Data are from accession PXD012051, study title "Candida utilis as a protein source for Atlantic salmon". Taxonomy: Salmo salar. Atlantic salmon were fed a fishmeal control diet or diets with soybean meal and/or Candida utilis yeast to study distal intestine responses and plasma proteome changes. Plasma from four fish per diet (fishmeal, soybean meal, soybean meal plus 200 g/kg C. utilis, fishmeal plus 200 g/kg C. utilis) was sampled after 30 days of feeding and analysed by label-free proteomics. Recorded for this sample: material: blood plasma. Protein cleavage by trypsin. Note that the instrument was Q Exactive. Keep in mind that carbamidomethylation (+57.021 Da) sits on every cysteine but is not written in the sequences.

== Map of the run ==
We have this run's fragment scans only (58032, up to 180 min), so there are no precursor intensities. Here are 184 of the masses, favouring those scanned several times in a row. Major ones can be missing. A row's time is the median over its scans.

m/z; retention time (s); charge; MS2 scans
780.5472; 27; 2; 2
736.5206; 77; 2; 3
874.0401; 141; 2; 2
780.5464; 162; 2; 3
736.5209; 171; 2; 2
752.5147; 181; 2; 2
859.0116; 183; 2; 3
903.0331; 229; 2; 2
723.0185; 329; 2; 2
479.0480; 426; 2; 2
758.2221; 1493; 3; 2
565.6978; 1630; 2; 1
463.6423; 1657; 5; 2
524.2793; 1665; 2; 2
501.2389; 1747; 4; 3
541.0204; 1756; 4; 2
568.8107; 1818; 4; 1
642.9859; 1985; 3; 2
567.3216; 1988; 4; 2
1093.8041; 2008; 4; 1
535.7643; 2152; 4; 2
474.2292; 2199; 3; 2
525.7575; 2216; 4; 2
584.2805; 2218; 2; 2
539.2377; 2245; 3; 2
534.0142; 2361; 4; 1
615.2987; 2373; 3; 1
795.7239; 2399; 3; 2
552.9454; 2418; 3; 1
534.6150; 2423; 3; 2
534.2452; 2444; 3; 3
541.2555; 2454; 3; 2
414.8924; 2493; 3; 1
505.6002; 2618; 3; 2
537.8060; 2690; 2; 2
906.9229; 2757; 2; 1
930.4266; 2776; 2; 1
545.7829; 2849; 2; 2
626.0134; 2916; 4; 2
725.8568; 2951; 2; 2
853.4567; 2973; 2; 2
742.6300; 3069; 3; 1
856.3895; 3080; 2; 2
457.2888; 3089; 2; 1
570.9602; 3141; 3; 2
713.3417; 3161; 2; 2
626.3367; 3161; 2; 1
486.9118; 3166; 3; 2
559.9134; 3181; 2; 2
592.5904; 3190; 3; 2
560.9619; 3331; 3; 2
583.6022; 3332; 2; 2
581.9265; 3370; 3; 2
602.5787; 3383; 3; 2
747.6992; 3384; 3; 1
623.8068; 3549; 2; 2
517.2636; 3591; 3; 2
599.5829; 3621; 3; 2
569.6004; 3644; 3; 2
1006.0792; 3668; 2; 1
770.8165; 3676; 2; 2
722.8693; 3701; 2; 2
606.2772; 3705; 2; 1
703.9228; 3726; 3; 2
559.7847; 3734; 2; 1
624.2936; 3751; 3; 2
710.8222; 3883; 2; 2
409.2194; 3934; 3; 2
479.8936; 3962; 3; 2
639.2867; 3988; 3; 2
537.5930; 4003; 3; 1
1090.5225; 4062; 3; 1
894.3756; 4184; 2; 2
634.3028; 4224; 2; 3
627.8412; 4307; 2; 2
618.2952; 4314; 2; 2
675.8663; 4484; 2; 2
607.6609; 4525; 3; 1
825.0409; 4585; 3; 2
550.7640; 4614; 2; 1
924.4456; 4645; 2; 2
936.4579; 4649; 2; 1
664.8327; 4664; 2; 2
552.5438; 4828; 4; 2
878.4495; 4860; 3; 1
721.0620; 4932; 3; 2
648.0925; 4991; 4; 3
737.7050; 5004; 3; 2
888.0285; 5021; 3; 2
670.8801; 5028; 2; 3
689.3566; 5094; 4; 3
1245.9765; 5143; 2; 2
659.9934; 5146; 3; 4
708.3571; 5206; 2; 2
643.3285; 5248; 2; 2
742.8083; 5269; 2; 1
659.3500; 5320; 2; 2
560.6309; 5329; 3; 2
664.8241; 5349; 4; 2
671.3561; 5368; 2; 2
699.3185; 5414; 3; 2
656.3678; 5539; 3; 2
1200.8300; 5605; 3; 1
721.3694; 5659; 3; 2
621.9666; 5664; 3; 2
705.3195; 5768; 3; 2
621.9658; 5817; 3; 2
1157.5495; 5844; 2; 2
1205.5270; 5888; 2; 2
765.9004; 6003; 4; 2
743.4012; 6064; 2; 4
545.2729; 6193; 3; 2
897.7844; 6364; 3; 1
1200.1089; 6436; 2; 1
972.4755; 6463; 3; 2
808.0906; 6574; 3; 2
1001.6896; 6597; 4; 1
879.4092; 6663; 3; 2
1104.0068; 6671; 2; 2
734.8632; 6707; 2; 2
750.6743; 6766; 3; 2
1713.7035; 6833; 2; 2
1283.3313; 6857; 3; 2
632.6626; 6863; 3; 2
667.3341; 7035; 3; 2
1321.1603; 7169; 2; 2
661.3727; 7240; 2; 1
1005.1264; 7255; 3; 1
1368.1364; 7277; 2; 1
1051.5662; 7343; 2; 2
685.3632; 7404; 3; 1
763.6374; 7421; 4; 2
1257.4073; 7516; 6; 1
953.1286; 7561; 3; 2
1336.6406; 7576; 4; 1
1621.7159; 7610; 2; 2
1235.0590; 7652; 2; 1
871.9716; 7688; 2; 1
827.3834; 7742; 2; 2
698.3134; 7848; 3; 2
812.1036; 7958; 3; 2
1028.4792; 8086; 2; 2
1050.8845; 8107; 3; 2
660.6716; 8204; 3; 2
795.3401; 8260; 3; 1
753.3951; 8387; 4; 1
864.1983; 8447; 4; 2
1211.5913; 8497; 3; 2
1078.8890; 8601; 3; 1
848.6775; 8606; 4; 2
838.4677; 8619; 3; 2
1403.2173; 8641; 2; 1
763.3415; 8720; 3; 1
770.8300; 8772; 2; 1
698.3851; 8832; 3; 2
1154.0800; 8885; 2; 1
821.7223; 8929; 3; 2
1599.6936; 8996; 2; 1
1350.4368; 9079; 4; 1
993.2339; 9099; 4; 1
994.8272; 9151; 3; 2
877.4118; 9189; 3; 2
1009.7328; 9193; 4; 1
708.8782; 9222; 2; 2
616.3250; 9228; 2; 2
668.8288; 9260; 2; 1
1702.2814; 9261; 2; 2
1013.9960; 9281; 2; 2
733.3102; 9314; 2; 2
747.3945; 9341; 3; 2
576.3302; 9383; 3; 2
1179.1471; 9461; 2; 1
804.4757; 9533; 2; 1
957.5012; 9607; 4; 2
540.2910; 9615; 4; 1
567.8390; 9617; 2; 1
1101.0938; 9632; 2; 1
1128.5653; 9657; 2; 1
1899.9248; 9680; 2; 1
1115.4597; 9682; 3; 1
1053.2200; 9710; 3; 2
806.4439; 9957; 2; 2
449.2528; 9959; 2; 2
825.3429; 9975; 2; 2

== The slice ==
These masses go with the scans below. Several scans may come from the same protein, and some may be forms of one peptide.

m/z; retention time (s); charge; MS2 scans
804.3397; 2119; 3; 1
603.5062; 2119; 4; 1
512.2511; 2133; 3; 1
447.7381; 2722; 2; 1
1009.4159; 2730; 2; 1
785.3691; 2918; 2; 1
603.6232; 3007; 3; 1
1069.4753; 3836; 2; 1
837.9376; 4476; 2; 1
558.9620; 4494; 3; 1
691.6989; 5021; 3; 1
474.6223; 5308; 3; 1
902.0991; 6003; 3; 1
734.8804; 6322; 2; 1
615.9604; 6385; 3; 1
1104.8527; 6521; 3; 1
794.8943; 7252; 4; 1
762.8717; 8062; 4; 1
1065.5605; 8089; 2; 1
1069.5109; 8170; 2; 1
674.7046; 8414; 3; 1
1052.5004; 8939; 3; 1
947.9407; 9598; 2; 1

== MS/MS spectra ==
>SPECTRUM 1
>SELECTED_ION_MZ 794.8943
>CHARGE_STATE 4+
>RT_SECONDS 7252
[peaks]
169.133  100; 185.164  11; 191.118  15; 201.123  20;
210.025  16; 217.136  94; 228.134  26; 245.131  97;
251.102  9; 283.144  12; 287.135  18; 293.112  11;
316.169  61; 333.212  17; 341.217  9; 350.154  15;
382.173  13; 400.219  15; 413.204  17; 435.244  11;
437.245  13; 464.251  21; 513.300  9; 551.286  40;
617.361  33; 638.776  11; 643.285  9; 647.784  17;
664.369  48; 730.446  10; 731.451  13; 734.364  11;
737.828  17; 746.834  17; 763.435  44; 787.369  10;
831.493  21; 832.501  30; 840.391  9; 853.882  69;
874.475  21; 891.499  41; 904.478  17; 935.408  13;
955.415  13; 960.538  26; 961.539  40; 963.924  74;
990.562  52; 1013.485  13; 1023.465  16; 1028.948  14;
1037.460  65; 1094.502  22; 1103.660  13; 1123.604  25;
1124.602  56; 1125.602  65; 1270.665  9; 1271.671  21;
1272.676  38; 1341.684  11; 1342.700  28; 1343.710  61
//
Sequence: KDRFEHACYSPTVDYGFIVQVISMSVK - 0.99
From: Complement C4 (LOC106573398, A0ABM3EVL7)
Peak assignments:
b16^2+ 963.924
b14^2+ 853.882
b17^2+ 1037.460
y9 990.562
y6 664.369
y7 763.435
y8 891.499
y5 551.286
y4 464.251
y8-NH3 874.475
PTVD internal 413.204
b10^2+ 647.784
b12-H2O^2+ 737.828
y3 333.212
b12^2+ 746.834
b17-NH3^2+ 1028.948
y8-H2O^2+ 437.245
y10 1103.660
b16-NH3^2+ 955.415
b15^2+ 935.408
b10-H2O^2+ 638.776
b13-H2O^2+ 787.369
IVQ internal 341.217
Further peaks fit a co-eluting peptide: LMAFYETISQAIKA (2+, m/z 793.42): b2 245.131, b3 316.169, y6 617.361, y7 730.446, y8 831.493, y9 960.538, y10 1123.604, y11 1270.665

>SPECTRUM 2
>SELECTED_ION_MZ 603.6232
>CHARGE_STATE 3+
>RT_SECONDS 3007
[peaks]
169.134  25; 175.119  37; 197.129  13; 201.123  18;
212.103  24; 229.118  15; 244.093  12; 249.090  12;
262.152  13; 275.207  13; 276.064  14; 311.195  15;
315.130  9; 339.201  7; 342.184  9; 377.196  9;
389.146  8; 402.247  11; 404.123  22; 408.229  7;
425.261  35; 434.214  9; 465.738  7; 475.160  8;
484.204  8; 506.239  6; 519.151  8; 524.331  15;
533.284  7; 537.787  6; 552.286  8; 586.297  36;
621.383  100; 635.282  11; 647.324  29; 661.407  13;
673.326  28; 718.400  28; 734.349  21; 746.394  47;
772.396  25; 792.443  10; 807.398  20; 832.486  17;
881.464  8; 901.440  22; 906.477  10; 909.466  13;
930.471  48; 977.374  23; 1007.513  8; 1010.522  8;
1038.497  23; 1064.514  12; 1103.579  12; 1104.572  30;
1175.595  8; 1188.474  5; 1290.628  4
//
Sequence: (pyro)-QKEDGSFSDPNPVIHR - 0.90
From: Complement C4 (LOC106573398, A0ABM3EVL7)
Peak assignments:
y5 621.383
y8-NH3 930.471
y1 175.119
y3 425.261
y6-NH3 718.400
y7 832.486
y5^2+ 311.195
y4 524.331
b4 484.204
y8-NH3^2+ 465.738
b11 1188.474

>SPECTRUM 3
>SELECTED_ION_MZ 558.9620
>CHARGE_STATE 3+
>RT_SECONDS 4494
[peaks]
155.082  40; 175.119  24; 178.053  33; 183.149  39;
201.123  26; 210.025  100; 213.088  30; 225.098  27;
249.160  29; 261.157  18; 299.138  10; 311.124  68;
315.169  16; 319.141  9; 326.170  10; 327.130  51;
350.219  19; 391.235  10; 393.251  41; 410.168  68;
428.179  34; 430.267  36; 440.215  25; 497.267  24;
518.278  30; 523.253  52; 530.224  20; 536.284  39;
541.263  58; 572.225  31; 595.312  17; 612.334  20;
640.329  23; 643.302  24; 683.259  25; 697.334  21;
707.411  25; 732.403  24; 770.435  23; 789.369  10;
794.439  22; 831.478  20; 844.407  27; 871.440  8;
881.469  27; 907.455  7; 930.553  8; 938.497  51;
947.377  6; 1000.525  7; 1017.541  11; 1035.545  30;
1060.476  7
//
Sequence: LPDNTVPGSSSNIFVK - 0.99
From: Complement C4 (LOC106573398, A0ABM3EVL7)
Peak assignments:
b5 541.263
b5-H2O 523.253
PDN internal 327.130
y9 938.497
y3 393.251
a2 183.149
PDNT internal 428.179
y10 1035.545
y10^2+ 518.278
y8 881.469
b4 440.215
y6 707.411
b6 640.329
y7 794.439
a6 612.334
PGSSSN internal 530.224
NTV internal 315.169
y10-H2O 1017.541
b3 326.170

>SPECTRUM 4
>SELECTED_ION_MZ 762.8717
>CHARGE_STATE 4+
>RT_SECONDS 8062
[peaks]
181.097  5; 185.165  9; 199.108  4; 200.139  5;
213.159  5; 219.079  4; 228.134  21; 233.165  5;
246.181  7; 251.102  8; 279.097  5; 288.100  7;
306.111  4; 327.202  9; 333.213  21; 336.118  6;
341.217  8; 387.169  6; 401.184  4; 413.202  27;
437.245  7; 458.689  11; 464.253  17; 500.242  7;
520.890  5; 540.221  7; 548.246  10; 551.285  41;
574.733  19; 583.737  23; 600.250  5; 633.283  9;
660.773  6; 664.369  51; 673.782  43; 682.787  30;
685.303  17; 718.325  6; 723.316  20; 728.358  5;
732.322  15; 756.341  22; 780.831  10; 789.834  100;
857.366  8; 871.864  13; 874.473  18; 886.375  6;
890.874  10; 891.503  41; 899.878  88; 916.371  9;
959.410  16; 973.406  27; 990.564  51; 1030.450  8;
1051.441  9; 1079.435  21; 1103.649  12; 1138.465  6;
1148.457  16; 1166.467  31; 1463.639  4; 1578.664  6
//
Against scan 1, the neutral mass is about 128.09 Da lighter. The peaks in common include scan 1's y3, y4, y5, y6, y8, y9 and y10. Moved by the same mass, divided by the ion's charge: scan 1's b10^2+ to 583.737 (b9^2+ here), b12^2+ to 682.787 (b11^2+ here), b14^2+ to 789.834 (b13^2+ here), b16^2+ to 899.878 (b15^2+ here), b17^2+ to 973.406 (b16^2+ here).
Sequence: DRFEHACYSPTVDYGFIVQVISMSVK - 0.99
From: Complement C4 (LOC106573398, A0ABM3EVL7)
Peak assignments:
b13^2+ 789.834
b15^2+ 899.878
y6 664.369
y9 990.564
b11-H2O^2+ 673.782
y5 551.285
y8 891.503
b9 1166.467
b11^2+ 682.787
b16^2+ 973.406
PTVD internal 413.202
b9^2+ 583.737
b6 756.341
y3 333.213
VQ internal 228.134
b8 1079.435
b12-H2O^2+ 723.316
b9-H2O^2+ 574.733
y8-NH3 874.473
b5 685.303
y4 464.253
b9-H2O 1148.457
b12^2+ 732.322
y10 1103.649
b7^2+ 458.689
b4 548.246
b13-H2O^2+ 780.831
b15-H2O^2+ 890.874
b7 916.371
PTVDYG internal 633.283
a8 1051.441
VQV internal 327.202
IV-CO internal 185.165
IVQ internal 341.217
YS internal 251.102
b8^2+ 540.221
y2 246.181
SMS-H2O internal 288.100
y8-H2O^2+ 437.245
a9 1138.465
b13 1578.664
DYG internal 336.118
DY internal 279.097
IV internal 213.159
PT-H2O internal 181.097
b15^3+ 600.250
VQ-CO internal 200.139
PT internal 199.108
SMS internal 306.111
SM internal 219.079
b12 1463.639

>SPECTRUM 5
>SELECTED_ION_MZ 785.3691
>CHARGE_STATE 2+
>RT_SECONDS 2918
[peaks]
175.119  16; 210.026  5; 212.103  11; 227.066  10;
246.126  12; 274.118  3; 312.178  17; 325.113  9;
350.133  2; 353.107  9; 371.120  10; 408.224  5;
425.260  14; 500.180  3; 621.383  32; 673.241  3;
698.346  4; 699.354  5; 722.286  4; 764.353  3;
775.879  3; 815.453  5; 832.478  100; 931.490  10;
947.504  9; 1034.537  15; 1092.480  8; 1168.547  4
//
Compared with scan 2, this peptide measures about 239.12 Da lighter. Shared peaks include scan 2's y1, y3, y5 and y7.
Sequence: EDGSFSDPNPVIHR - 0.99
From: Complement C4 (LOC106573398, A0ABM3EVL7)
Peak assignments:
y7 832.478
y5 621.383
y2 312.178
y1 175.119
y9 1034.537
y3 425.260
PN internal 212.103
b4-H2O 371.120
b2-H2O 227.066
y8 947.504
y7-NH3 815.453
PNPV internal 408.224
FSD internal 350.133

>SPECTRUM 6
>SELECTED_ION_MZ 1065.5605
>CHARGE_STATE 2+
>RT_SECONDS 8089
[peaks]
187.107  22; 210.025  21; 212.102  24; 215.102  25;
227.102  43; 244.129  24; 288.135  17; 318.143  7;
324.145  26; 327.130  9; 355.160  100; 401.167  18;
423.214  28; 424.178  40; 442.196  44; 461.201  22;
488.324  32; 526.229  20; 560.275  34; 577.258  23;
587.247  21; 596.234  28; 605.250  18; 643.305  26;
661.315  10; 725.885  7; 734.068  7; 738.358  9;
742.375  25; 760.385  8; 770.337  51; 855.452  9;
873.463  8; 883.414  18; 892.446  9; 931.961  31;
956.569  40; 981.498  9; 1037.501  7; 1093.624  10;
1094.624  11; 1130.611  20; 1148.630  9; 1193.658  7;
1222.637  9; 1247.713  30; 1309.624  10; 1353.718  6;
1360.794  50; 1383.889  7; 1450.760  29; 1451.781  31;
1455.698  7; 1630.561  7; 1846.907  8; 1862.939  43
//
Sequence: KFVLPSFEVTVIPEQSYF - 0.60
From: Complement C4 (LOC106573398, A0ABM3EVL7), if the peptide is right
Peak assignments:
y6 770.337
b12 1360.794
b4 488.324
b11 1247.713
y4-H2O 526.229
b10-H2O 1130.611
y7 883.414
b10 1148.630

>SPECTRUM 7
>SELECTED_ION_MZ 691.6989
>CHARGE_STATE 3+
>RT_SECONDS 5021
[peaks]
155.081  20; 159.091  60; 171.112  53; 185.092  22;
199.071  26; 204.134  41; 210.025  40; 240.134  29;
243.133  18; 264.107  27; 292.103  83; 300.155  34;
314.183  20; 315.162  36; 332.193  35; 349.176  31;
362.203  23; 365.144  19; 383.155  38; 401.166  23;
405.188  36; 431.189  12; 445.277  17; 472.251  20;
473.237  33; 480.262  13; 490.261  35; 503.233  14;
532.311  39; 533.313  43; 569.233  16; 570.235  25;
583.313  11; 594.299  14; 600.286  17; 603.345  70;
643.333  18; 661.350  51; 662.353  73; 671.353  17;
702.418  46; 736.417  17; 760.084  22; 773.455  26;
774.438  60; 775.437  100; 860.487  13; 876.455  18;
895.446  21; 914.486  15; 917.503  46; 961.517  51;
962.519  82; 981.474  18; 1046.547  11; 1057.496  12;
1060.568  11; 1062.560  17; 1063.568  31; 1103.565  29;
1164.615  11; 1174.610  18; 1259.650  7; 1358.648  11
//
Sequence: GLELTGSIQAGEGSAVLQQSK - 0.99
From: Complement C4 (LOC106573398, A0ABM3EVL7)
Peak assignments:
y5 603.345
b2 171.112
y6 702.418
y9 917.503
y4 490.261
b3 300.155
y4-NH3 473.237
y11 1103.565
y7 773.455
y3 362.203
y4-H2O 472.251
y12 1174.610
y8 860.487
y10 1046.547

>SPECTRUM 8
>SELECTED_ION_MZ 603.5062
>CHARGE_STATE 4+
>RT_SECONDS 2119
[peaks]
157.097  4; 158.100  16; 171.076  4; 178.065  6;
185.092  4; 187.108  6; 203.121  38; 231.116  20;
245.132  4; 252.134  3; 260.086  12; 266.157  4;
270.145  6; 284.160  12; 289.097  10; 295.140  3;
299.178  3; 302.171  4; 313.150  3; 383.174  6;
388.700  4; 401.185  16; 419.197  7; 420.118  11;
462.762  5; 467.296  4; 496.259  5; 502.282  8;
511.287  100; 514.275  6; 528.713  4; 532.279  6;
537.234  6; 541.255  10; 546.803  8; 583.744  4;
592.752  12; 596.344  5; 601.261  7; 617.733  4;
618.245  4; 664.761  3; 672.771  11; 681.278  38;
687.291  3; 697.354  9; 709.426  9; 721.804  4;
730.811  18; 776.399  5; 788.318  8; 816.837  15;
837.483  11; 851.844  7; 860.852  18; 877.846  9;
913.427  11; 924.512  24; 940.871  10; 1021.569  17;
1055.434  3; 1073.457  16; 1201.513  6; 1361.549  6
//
Sequence: MVSTLCSGDVCQCSERPCHK - 0.99
From: Complement C4 (LOC106573398, A0ABM3EVL7)
Peak assignments:
a2 203.121
y10^2+ 681.278
b2 231.116
y11^2+ 730.811
y8 1073.457
y13^2+ 816.837
SGD internal 260.086
STL-H2O internal 284.160
y9-NH3^2+ 592.752
y7 913.427
CSGD internal 420.118
y10-NH3^2+ 672.771
y4 541.255
CQ internal 289.097
y5 697.354
y12^2+ 788.318
y9^2+ 601.261
y14-NH3^2+ 851.844
b4 419.197
VS internal 187.108
y9 1201.513
b5 532.279
y10 1361.549
b5-H2O 514.275
y8^2+ 537.234
y8-NH3^2+ 528.713
y11-H2O^2+ 721.804
STL internal 302.171

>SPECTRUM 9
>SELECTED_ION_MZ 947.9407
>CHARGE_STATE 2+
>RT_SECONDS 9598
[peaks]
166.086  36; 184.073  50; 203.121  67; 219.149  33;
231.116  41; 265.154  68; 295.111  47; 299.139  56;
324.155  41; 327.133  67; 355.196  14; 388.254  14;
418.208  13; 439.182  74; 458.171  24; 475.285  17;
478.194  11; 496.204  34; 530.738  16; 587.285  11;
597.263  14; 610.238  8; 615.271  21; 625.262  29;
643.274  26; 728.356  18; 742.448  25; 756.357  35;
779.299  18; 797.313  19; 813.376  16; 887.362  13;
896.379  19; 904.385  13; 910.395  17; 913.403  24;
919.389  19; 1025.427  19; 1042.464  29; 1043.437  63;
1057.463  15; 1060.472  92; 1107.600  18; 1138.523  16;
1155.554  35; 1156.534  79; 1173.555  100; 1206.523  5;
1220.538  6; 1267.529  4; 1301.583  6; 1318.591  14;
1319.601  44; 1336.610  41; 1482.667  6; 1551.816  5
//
Sequence: VFNGPPEDGFIYYMVF - 0.90
From: Complement C4 (LOC106573398, A0ABM3EVL7)
Peak assignments:
b11 1173.555
b10 1060.472
b11-NH3 1156.534
PPED internal 439.182
y2 265.154
YY internal 327.133
MV-CO internal 203.121
b10-NH3 1043.437
YY-CO internal 299.139
YM internal 295.111
b12-NH3 1319.601
b12 1336.610
PPE internal 324.155
MV internal 231.116
y1 166.086
b11-H2O 1155.554
PPEDG internal 496.204
a2 219.149
b10-H2O 1042.464
PPEDGF internal 643.274
YYM internal 458.171
b9 913.403
b9-NH3 896.379
b4 418.208
FIYY internal 587.285
b13-NH3 1482.667

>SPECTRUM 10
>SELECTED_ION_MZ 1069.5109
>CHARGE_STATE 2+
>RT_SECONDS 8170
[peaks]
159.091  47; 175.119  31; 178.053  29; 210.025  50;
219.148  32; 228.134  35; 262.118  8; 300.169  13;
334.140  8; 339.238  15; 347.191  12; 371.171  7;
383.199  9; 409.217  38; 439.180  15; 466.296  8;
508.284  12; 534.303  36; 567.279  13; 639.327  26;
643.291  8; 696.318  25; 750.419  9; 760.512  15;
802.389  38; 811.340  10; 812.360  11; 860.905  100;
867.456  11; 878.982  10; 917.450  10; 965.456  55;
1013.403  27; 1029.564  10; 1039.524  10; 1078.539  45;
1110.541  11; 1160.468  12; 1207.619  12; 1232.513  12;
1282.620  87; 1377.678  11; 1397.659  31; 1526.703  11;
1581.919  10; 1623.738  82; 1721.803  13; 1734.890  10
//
Sequence: VFNGPPEDGFIYYMVFSR - 0.99
From: Complement C4 (LOC106573398, A0ABM3EVL7)
Peak assignments:
y14^2+ 860.905
y10 1282.620
y13 1623.738
y7 965.456
y8 1078.539
y3 409.217
y6 802.389
a2 219.148
y11 1397.659
y1 175.119
y5 639.327
PPED internal 439.180
y4 508.284
y12 1526.703
FN internal 262.118

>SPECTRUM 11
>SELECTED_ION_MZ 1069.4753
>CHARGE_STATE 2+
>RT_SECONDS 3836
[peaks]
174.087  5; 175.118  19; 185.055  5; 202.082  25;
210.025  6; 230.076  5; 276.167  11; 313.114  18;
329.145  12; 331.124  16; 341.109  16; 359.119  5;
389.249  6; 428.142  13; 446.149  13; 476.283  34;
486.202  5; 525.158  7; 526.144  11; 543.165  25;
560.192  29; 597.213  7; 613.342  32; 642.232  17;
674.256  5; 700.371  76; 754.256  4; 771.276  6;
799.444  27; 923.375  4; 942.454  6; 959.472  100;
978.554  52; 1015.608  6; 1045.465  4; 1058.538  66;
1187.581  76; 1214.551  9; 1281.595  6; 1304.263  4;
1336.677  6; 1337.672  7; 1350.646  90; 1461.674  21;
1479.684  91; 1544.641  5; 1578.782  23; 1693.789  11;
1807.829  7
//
Sequence: NSENDVEYEVCVSHSLTR - 0.99
From: Complement C4 (LOC106573398, A0ABM3EVL7)
Peak assignments:
y8 959.472
y12 1479.684
y11 1350.646
y10 1187.581
y6 700.371
y9 1058.538
y4 476.283
y5 613.342
b5 560.192
y7 799.444
b2 202.082
b5-NH3 543.165
y12-H2O 1461.674
y1 175.118
b3-H2O 313.114
b6-NH3 642.232
b3 331.124
END-H2O internal 341.109
b4-NH3 428.142
SEND internal 446.149
NDV internal 329.145
y14 1693.789
y2 276.167
y15 1807.829
b7-NH3 771.276
y3 389.249
y8-NH3 942.454
ND internal 230.076
a2 174.087
b2-NH3 185.055
END internal 359.119
b16-NH3^2+ 923.375

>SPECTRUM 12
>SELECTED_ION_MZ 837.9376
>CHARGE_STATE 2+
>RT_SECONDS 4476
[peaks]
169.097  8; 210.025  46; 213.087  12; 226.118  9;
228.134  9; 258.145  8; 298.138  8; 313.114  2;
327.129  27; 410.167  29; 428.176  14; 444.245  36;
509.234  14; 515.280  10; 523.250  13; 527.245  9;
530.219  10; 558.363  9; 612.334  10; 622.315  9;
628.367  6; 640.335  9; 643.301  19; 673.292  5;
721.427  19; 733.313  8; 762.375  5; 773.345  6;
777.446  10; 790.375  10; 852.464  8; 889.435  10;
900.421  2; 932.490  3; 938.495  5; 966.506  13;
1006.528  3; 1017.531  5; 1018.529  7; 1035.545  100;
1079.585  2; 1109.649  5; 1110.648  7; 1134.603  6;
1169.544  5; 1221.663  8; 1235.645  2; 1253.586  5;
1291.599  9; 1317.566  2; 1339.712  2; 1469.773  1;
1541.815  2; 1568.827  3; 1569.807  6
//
The same neutral mass as scan 3, at another charge and at about the same time. Shared peaks include scan 3's b6, y9 and y10.
Sequence: LPDNTVPGSSSNIFVK - 0.90
From: Complement C4 (LOC106573398, A0ABM3EVL7)
Peak assignments:
y10 1035.545
PDN internal 327.129
PDNT internal 428.176
b5-H2O 523.250
a6 612.334
PGSSSN internal 530.219
b6 640.335
b6-H2O 622.315
PDNTV internal 527.245
y10-NH3 1018.529
y11 1134.603
y10-H2O 1017.531
b12 1169.544
y9 938.495
y12 1235.645

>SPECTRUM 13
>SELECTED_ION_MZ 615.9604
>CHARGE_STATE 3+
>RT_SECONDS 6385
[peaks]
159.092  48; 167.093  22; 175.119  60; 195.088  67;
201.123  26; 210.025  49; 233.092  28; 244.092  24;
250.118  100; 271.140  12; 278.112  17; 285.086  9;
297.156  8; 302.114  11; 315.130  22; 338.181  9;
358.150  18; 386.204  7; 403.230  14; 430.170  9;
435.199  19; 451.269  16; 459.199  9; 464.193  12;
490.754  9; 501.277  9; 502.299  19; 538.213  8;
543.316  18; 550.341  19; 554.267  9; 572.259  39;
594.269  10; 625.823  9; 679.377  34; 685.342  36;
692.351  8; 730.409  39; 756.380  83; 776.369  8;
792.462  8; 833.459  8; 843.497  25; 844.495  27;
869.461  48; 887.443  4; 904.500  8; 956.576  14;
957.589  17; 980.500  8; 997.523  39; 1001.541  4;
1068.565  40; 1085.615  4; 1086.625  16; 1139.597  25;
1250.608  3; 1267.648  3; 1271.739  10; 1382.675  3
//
Sequence: NYWDQAAQIALHMER - 0.99
From: Complement C4 (LOC106573398, A0ABM3EVL7)
Peak assignments:
a2 250.118
y6 756.380
y1 175.119
y7 869.461
imm(W) 159.092
y9 1068.565
y8 997.523
y4 572.259
y5 685.342
y10 1139.597
DQ internal 244.092
DQA internal 315.130
y3 435.199
b2 278.112
QAA internal 271.140
b3 464.193
WD internal 302.114
WDQ internal 430.170
y8-NH3^2+ 490.754
y11-NH3^2+ 625.823
y13-NH3^2+ 776.369
y8-NH3 980.500
y12 1382.675
y11 1267.648

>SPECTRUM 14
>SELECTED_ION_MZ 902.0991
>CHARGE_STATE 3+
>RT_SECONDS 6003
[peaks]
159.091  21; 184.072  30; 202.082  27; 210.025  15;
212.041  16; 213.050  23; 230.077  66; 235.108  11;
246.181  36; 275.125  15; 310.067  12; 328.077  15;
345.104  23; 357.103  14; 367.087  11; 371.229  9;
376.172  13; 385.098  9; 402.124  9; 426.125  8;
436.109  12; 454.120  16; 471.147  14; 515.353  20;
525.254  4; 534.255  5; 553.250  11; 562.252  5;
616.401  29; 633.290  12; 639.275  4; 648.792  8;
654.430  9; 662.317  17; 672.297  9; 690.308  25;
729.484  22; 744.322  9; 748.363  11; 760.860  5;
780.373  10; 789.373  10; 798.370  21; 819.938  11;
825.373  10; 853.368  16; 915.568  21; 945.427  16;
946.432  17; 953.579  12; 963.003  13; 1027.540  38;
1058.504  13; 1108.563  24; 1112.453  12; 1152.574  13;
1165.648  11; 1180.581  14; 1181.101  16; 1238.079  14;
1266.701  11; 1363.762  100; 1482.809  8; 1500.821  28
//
Sequence: NDDGSYGAWTHHPTSYWLTGLVVK - 0.99
From: Complement C4 (LOC106573398, A0ABM3EVL7)
Peak assignments:
y12 1363.762
b2 230.077
y2 246.181
y6 616.401
y13 1500.821
a2 202.082
y19^2+ 1108.563
b2-NH3 213.050
b3 345.104
y7 729.484
imm(W) 159.091
y8 915.568
y5 515.353
b3-NH3 328.077
HH internal 275.125
b5-H2O 471.147
y21^2+ 1180.581
THH internal 376.172
y16^2+ 963.003
y10 1165.648
PTSYWL internal 748.363
y11 1266.701
b4 402.124
TGLV internal 371.229
b4-NH3 385.098
y13-H2O 1482.809
WTHH internal 562.252

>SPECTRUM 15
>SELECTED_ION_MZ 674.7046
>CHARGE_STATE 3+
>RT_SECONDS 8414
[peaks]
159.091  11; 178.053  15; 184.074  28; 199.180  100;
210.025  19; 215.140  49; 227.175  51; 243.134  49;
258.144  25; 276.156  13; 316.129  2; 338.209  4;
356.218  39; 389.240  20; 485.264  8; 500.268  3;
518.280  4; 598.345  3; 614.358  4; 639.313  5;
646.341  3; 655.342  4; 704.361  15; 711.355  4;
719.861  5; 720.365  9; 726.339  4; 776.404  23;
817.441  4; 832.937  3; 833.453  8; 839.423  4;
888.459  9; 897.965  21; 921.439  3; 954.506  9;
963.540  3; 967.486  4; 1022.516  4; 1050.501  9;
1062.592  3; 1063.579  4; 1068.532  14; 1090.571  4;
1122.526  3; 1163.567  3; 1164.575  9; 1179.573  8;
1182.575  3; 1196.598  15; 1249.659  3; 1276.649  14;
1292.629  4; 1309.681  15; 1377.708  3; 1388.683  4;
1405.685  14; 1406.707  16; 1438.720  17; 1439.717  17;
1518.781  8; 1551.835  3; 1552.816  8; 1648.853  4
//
Sequence: IEIEIKINHEGEVNRAR via the M+2 peak - 0.50
From: Histone-binding protein RBBP7 isoform X1 (rbbp7, A0A1S3MYD7), if the peptide is right
Peak assignments:
a2 215.140
b2 243.134
b3 356.218
y11-H2O 1276.649
y9-NH3 1050.501
y10-H2O iso1 1164.575
b4 485.264
b3-H2O 338.209
y14^2+ 832.937
b5 598.345
y10-H2O 1163.567

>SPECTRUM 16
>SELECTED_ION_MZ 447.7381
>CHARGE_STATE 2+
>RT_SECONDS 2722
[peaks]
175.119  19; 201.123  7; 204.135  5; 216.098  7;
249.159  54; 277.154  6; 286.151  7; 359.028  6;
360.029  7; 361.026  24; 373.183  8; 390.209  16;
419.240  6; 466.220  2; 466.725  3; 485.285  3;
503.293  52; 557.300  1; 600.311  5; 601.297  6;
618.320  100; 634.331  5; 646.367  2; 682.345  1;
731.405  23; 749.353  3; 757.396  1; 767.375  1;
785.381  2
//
Sequence: YLDLSQR - 0.99
From: Complement C4 (LOC106573398, A0ABM3EVL7)
Peak assignments:
y5 618.320
a2 249.159
y4 503.293
y6 731.405
y1 175.119
y3 390.209
y3-NH3 373.183
LS internal 201.123
SQ internal 216.098
y2-NH3 286.151
y5-NH3 601.297
b2 277.154
y5-H2O 600.311
y4-H2O 485.285

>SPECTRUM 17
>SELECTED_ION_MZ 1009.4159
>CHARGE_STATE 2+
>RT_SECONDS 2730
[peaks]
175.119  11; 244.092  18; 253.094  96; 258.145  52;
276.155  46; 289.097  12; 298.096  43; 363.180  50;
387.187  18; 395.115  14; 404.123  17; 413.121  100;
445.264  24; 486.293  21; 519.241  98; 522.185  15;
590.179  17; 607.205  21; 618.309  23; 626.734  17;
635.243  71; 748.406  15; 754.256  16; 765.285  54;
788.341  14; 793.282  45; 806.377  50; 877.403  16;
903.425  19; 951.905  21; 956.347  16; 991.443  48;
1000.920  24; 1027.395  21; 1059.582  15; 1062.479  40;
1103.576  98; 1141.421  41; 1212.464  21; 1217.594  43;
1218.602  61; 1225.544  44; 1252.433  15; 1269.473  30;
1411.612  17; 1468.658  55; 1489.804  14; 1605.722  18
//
Sequence: DHCHGWYANAGMVNEEK - 0.99
From: Complement C4 (LOC106573398, A0ABM3EVL7)
Peak assignments:
b3 413.121
y4 519.241
b2 253.094
b11^2+ 635.243
y13 1468.658
a6 765.285
y2-H2O 258.145
y7 806.377
y9 991.443
y2 276.155
b6 793.282
y11 1225.544
HC internal 298.096
b9 1141.421
y10 1062.479
b11 1269.473
parent-NH3^2+ 1000.920
y5 618.309
y16^2+ 951.905
b10 1212.464
b5 607.205
b8 1027.395
NE internal 244.092
y14 1605.722
y3-H2O 387.187
y12 1411.612
b11-NH3^2+ 626.734
y8 877.403
b7 956.347
b3-H2O 395.115

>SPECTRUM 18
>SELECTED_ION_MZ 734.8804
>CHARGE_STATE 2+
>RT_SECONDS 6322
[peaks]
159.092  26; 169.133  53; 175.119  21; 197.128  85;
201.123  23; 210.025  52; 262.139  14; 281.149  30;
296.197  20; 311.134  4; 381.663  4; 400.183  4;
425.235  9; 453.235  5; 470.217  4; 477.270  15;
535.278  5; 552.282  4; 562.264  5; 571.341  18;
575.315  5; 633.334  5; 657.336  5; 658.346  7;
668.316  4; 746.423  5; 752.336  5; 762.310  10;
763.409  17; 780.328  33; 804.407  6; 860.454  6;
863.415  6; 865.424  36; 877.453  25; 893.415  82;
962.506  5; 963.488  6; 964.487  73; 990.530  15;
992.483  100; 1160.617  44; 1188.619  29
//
Sequence: RFEEMSIVPVVY - 0.75
From: Complement C4 (LOC106573398, A0ABM3EVL7), if the peptide is right
Peak assignments:
b8 992.483
b7 893.415
a8 964.487
a10 1160.617
a7 865.424
b6 780.328
y2 281.149
b10 1188.619
VPV internal 296.197
y4 477.270
b4 562.264
a6 752.336
b6-H2O^2+ 381.663

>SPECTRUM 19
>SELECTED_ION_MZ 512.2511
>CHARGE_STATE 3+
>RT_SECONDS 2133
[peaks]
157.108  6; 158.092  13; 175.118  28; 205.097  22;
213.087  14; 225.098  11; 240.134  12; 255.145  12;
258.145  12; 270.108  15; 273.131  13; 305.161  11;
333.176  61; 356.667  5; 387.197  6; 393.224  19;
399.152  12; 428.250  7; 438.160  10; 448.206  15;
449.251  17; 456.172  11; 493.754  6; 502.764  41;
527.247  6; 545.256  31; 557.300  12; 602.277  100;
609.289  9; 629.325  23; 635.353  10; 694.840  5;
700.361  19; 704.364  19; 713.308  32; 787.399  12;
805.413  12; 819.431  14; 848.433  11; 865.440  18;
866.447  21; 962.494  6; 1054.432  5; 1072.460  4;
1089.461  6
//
Sequence: FGLKEETQGPDGEK - 0.99
From: Complement C4 (LOC106573398, A0ABM3EVL7)
Peak assignments:
y6 602.277
y3 333.176
y7-NH3 713.308
y5 545.256
b2 205.097
b6 704.364
GPD internal 270.108
y4 448.206
PD internal 213.087
y5^2+ 273.131
y2-H2O 258.145
b5-H2O 557.300
b7 805.413
PDGE internal 399.152
b7-H2O 787.399
y11^2+ 609.289
GLKE internal 428.250
y5-H2O 527.247
y10 1089.461
y7-H2O^2+ 356.667
y10-NH3 1072.460
Further peaks fit a co-eluting peptide: RTELEAFR (2+, m/z 511.27): y1 175.118, b3 387.197, y3 393.224, b5 629.325, y5 635.353, b6 700.361, y7 865.440

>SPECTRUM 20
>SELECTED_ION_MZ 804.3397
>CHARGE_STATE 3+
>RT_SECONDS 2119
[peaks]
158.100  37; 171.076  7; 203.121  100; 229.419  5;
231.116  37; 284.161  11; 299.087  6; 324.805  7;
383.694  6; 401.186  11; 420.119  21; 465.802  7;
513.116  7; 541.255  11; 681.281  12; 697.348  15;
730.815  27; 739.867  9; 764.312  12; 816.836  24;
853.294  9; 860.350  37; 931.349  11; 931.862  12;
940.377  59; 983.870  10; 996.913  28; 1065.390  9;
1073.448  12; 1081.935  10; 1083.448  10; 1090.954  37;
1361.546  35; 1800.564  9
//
The same neutral mass as scan 8, at another charge and at about the same time. The peaks in common include scan 8's b2, y4, y5, y8, y10, y10^2+, y11^2+ and y13^2+.
Sequence: MVSTLCSGDVCQCSERPCHK - 0.99
From: Complement C4 (LOC106573398, A0ABM3EVL7)
Peak assignments:
a2 203.121
y15^2+ 940.377
y18^2+ 1090.954
b2 231.116
y14^2+ 860.350
y10 1361.546
y16^2+ 996.913
y11^2+ 730.815
y13^2+ 816.836
CSGD internal 420.119
y5 697.348
y15-NH3^2+ 931.862
y8 1073.448
y10^2+ 681.281
y4 541.255
y15-H2O^2+ 931.349
b4-H2O 401.186
y18-H2O^2+ 1081.935

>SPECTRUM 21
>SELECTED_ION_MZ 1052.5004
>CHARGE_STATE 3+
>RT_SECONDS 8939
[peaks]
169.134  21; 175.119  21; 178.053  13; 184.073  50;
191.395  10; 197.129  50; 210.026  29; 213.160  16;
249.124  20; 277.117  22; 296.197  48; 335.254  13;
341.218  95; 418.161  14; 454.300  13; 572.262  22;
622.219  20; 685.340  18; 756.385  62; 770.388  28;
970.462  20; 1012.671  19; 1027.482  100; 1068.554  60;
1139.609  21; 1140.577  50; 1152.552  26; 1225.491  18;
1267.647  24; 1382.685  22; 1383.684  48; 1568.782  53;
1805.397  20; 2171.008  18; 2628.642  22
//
Relative to scan 13, the neutral mass is about 1309.62 Da heavier. Recurring here: scan 13's y1, y4, y5, y6, y9, y10, y11 and y12.
Sequence: FEEM(ox)SIVPVVYNYWDQAAQIALHMER - 0.90
From: Complement C4 (LOC106573398, A0ABM3EVL7)
Peak assignments:
y6 756.385
y9 1068.554
y13 1568.782
VPV internal 296.197
y19^2+ 1152.552
y11 1267.647
b2 277.117
y12 1382.685
y4 572.262
y1 175.119
y10 1139.609
b5-H2O 622.219
a2 249.124
y5 685.340

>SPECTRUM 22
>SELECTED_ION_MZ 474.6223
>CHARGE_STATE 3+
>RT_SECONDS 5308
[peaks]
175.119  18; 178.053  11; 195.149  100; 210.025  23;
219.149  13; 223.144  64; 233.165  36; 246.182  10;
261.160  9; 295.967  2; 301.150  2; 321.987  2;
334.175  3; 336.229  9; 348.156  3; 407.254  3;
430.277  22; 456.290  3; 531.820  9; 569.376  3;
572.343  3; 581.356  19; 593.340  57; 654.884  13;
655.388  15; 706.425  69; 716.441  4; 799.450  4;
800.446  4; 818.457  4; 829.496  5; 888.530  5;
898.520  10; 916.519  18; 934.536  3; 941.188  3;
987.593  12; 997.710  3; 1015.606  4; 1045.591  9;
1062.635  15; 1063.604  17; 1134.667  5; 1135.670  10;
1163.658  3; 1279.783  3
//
Sequence: IFVSLRLPYSVK - 0.99
From: Complement C4 (LOC106573398, A0ABM3EVL7)
Peak assignments:
y6 706.425
a2 233.165
y10^2+ 581.356
y11^2+ iso1 655.388
y9 1062.635
y11^2+ 654.884
y2 246.182
b2 261.160
y9^2+ 531.820
b6 716.441
PYS internal 348.156
FVS internal 334.175
y10-H2O^2+ 572.343

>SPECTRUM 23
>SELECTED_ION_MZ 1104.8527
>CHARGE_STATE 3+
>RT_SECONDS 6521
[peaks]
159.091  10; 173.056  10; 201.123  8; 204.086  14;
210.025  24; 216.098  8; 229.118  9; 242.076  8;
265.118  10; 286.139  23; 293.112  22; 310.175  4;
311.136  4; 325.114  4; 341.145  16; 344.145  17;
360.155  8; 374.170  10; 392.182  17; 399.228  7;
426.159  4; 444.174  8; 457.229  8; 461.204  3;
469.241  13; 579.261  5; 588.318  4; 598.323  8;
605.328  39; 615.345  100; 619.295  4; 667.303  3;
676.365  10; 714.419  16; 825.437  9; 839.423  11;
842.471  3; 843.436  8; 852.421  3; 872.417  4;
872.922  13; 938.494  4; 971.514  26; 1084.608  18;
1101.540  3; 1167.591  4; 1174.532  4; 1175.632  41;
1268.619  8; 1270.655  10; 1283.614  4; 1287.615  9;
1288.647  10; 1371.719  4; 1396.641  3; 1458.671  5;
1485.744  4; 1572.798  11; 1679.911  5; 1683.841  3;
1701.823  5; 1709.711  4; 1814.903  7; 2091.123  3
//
Sequence: DGSTTDSNGQMQYLLESNTWIEQVPNEKK - 0.90
From: Complement C4 (LOC106573398, A0ABM3EVL7)
Peak assignments:
y5 615.345
y8 971.514
y9 1084.608
y6 714.419
PNE internal 341.145
PNEK internal 469.241
y13 1572.798
y10 1270.655
b2 173.056
imm(W) 159.091
y7-NH3 825.437
y5-NH3 598.323
b3-H2O 242.076
b5-H2O 444.174
y15 1814.903
y14 1701.823
y11 1371.719
y12 1485.744
y7 842.471
y18-NH3^2+ 1101.540
y14-H2O 1683.841

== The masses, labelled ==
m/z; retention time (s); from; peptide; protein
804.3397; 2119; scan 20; MVSTLCSGDVCQCSERPCHK; Complement C4 (A0ABM3EVL7)
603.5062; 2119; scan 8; MVSTLCSGDVCQCSERPCHK; Complement C4 (A0ABM3EVL7)
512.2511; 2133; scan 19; FGLKEETQGPDGEK; Complement C4 (A0ABM3EVL7)
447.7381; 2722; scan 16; YLDLSQR; Complement C4 (A0ABM3EVL7)
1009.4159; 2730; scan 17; DHCHGWYANAGMVNEEK; Complement C4 (A0ABM3EVL7)
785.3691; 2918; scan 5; EDGSFSDPNPVIHR; Complement C4 (A0ABM3EVL7)
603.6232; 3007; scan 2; (pyro)-QKEDGSFSDPNPVIHR; Complement C4 (A0ABM3EVL7)
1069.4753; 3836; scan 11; NSENDVEYEVCVSHSLTR; Complement C4 (A0ABM3EVL7)
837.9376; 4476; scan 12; LPDNTVPGSSSNIFVK; Complement C4 (A0ABM3EVL7)
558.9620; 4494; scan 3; LPDNTVPGSSSNIFVK; Complement C4 (A0ABM3EVL7)
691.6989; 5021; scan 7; GLELTGSIQAGEGSAVLQQSK; Complement C4 (A0ABM3EVL7)
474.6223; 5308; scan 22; IFVSLRLPYSVK; Complement C4 (A0ABM3EVL7)
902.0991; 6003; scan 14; NDDGSYGAWTHHPTSYWLTGLVVK; Complement C4 (A0ABM3EVL7)
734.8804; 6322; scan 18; RFEEMSIVPVVY (uncertain); Complement C4 (A0ABM3EVL7), if the peptide is right
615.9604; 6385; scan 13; NYWDQAAQIALHMER; Complement C4 (A0ABM3EVL7)
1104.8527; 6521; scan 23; DGSTTDSNGQMQYLLESNTWIEQVPNEKK; Complement C4 (A0ABM3EVL7)
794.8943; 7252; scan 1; KDRFEHACYSPTVDYGFIVQVISMSVK; Complement C4 (A0ABM3EVL7)
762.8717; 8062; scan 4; DRFEHACYSPTVDYGFIVQVISMSVK; Complement C4 (A0ABM3EVL7)
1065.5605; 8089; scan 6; KFVLPSFEVTVIPEQSYF (uncertain); Complement C4 (A0ABM3EVL7), if the peptide is right
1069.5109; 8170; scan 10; VFNGPPEDGFIYYMVFSR; Complement C4 (A0ABM3EVL7)
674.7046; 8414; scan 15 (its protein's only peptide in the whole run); IEIEIKINHEGEVNRAR via the M+2 peak (only a guess); rbbp7, if the peptide is right (rests on one peptide)
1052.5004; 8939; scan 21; FEEM(ox)SIVPVVYNYWDQAAQIALHMER; Complement C4 (A0ABM3EVL7)
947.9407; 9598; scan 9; VFNGPPEDGFIYYMVF; Complement C4 (A0ABM3EVL7)

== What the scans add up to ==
- Scans 1, 2, 3, 4, 5, 7, 8, 9, 10, 11, 12, 13, 14, 16, 17, 19, 20, 21, 22 and 23: 18 peptides of Complement C4 (LOC106573398, A0ABM3EVL7). These scans cover residues 268-281, 289-309, 478-495, 818-829, 831-856, 954-969, 1016-1022, 1050-1073, 1112-1127, 1223-1239, 1443-1460, 1559-1578, 1591-1617 and 1669-1697 of its 1724 residues. Scans 6 and 18 may belong here too.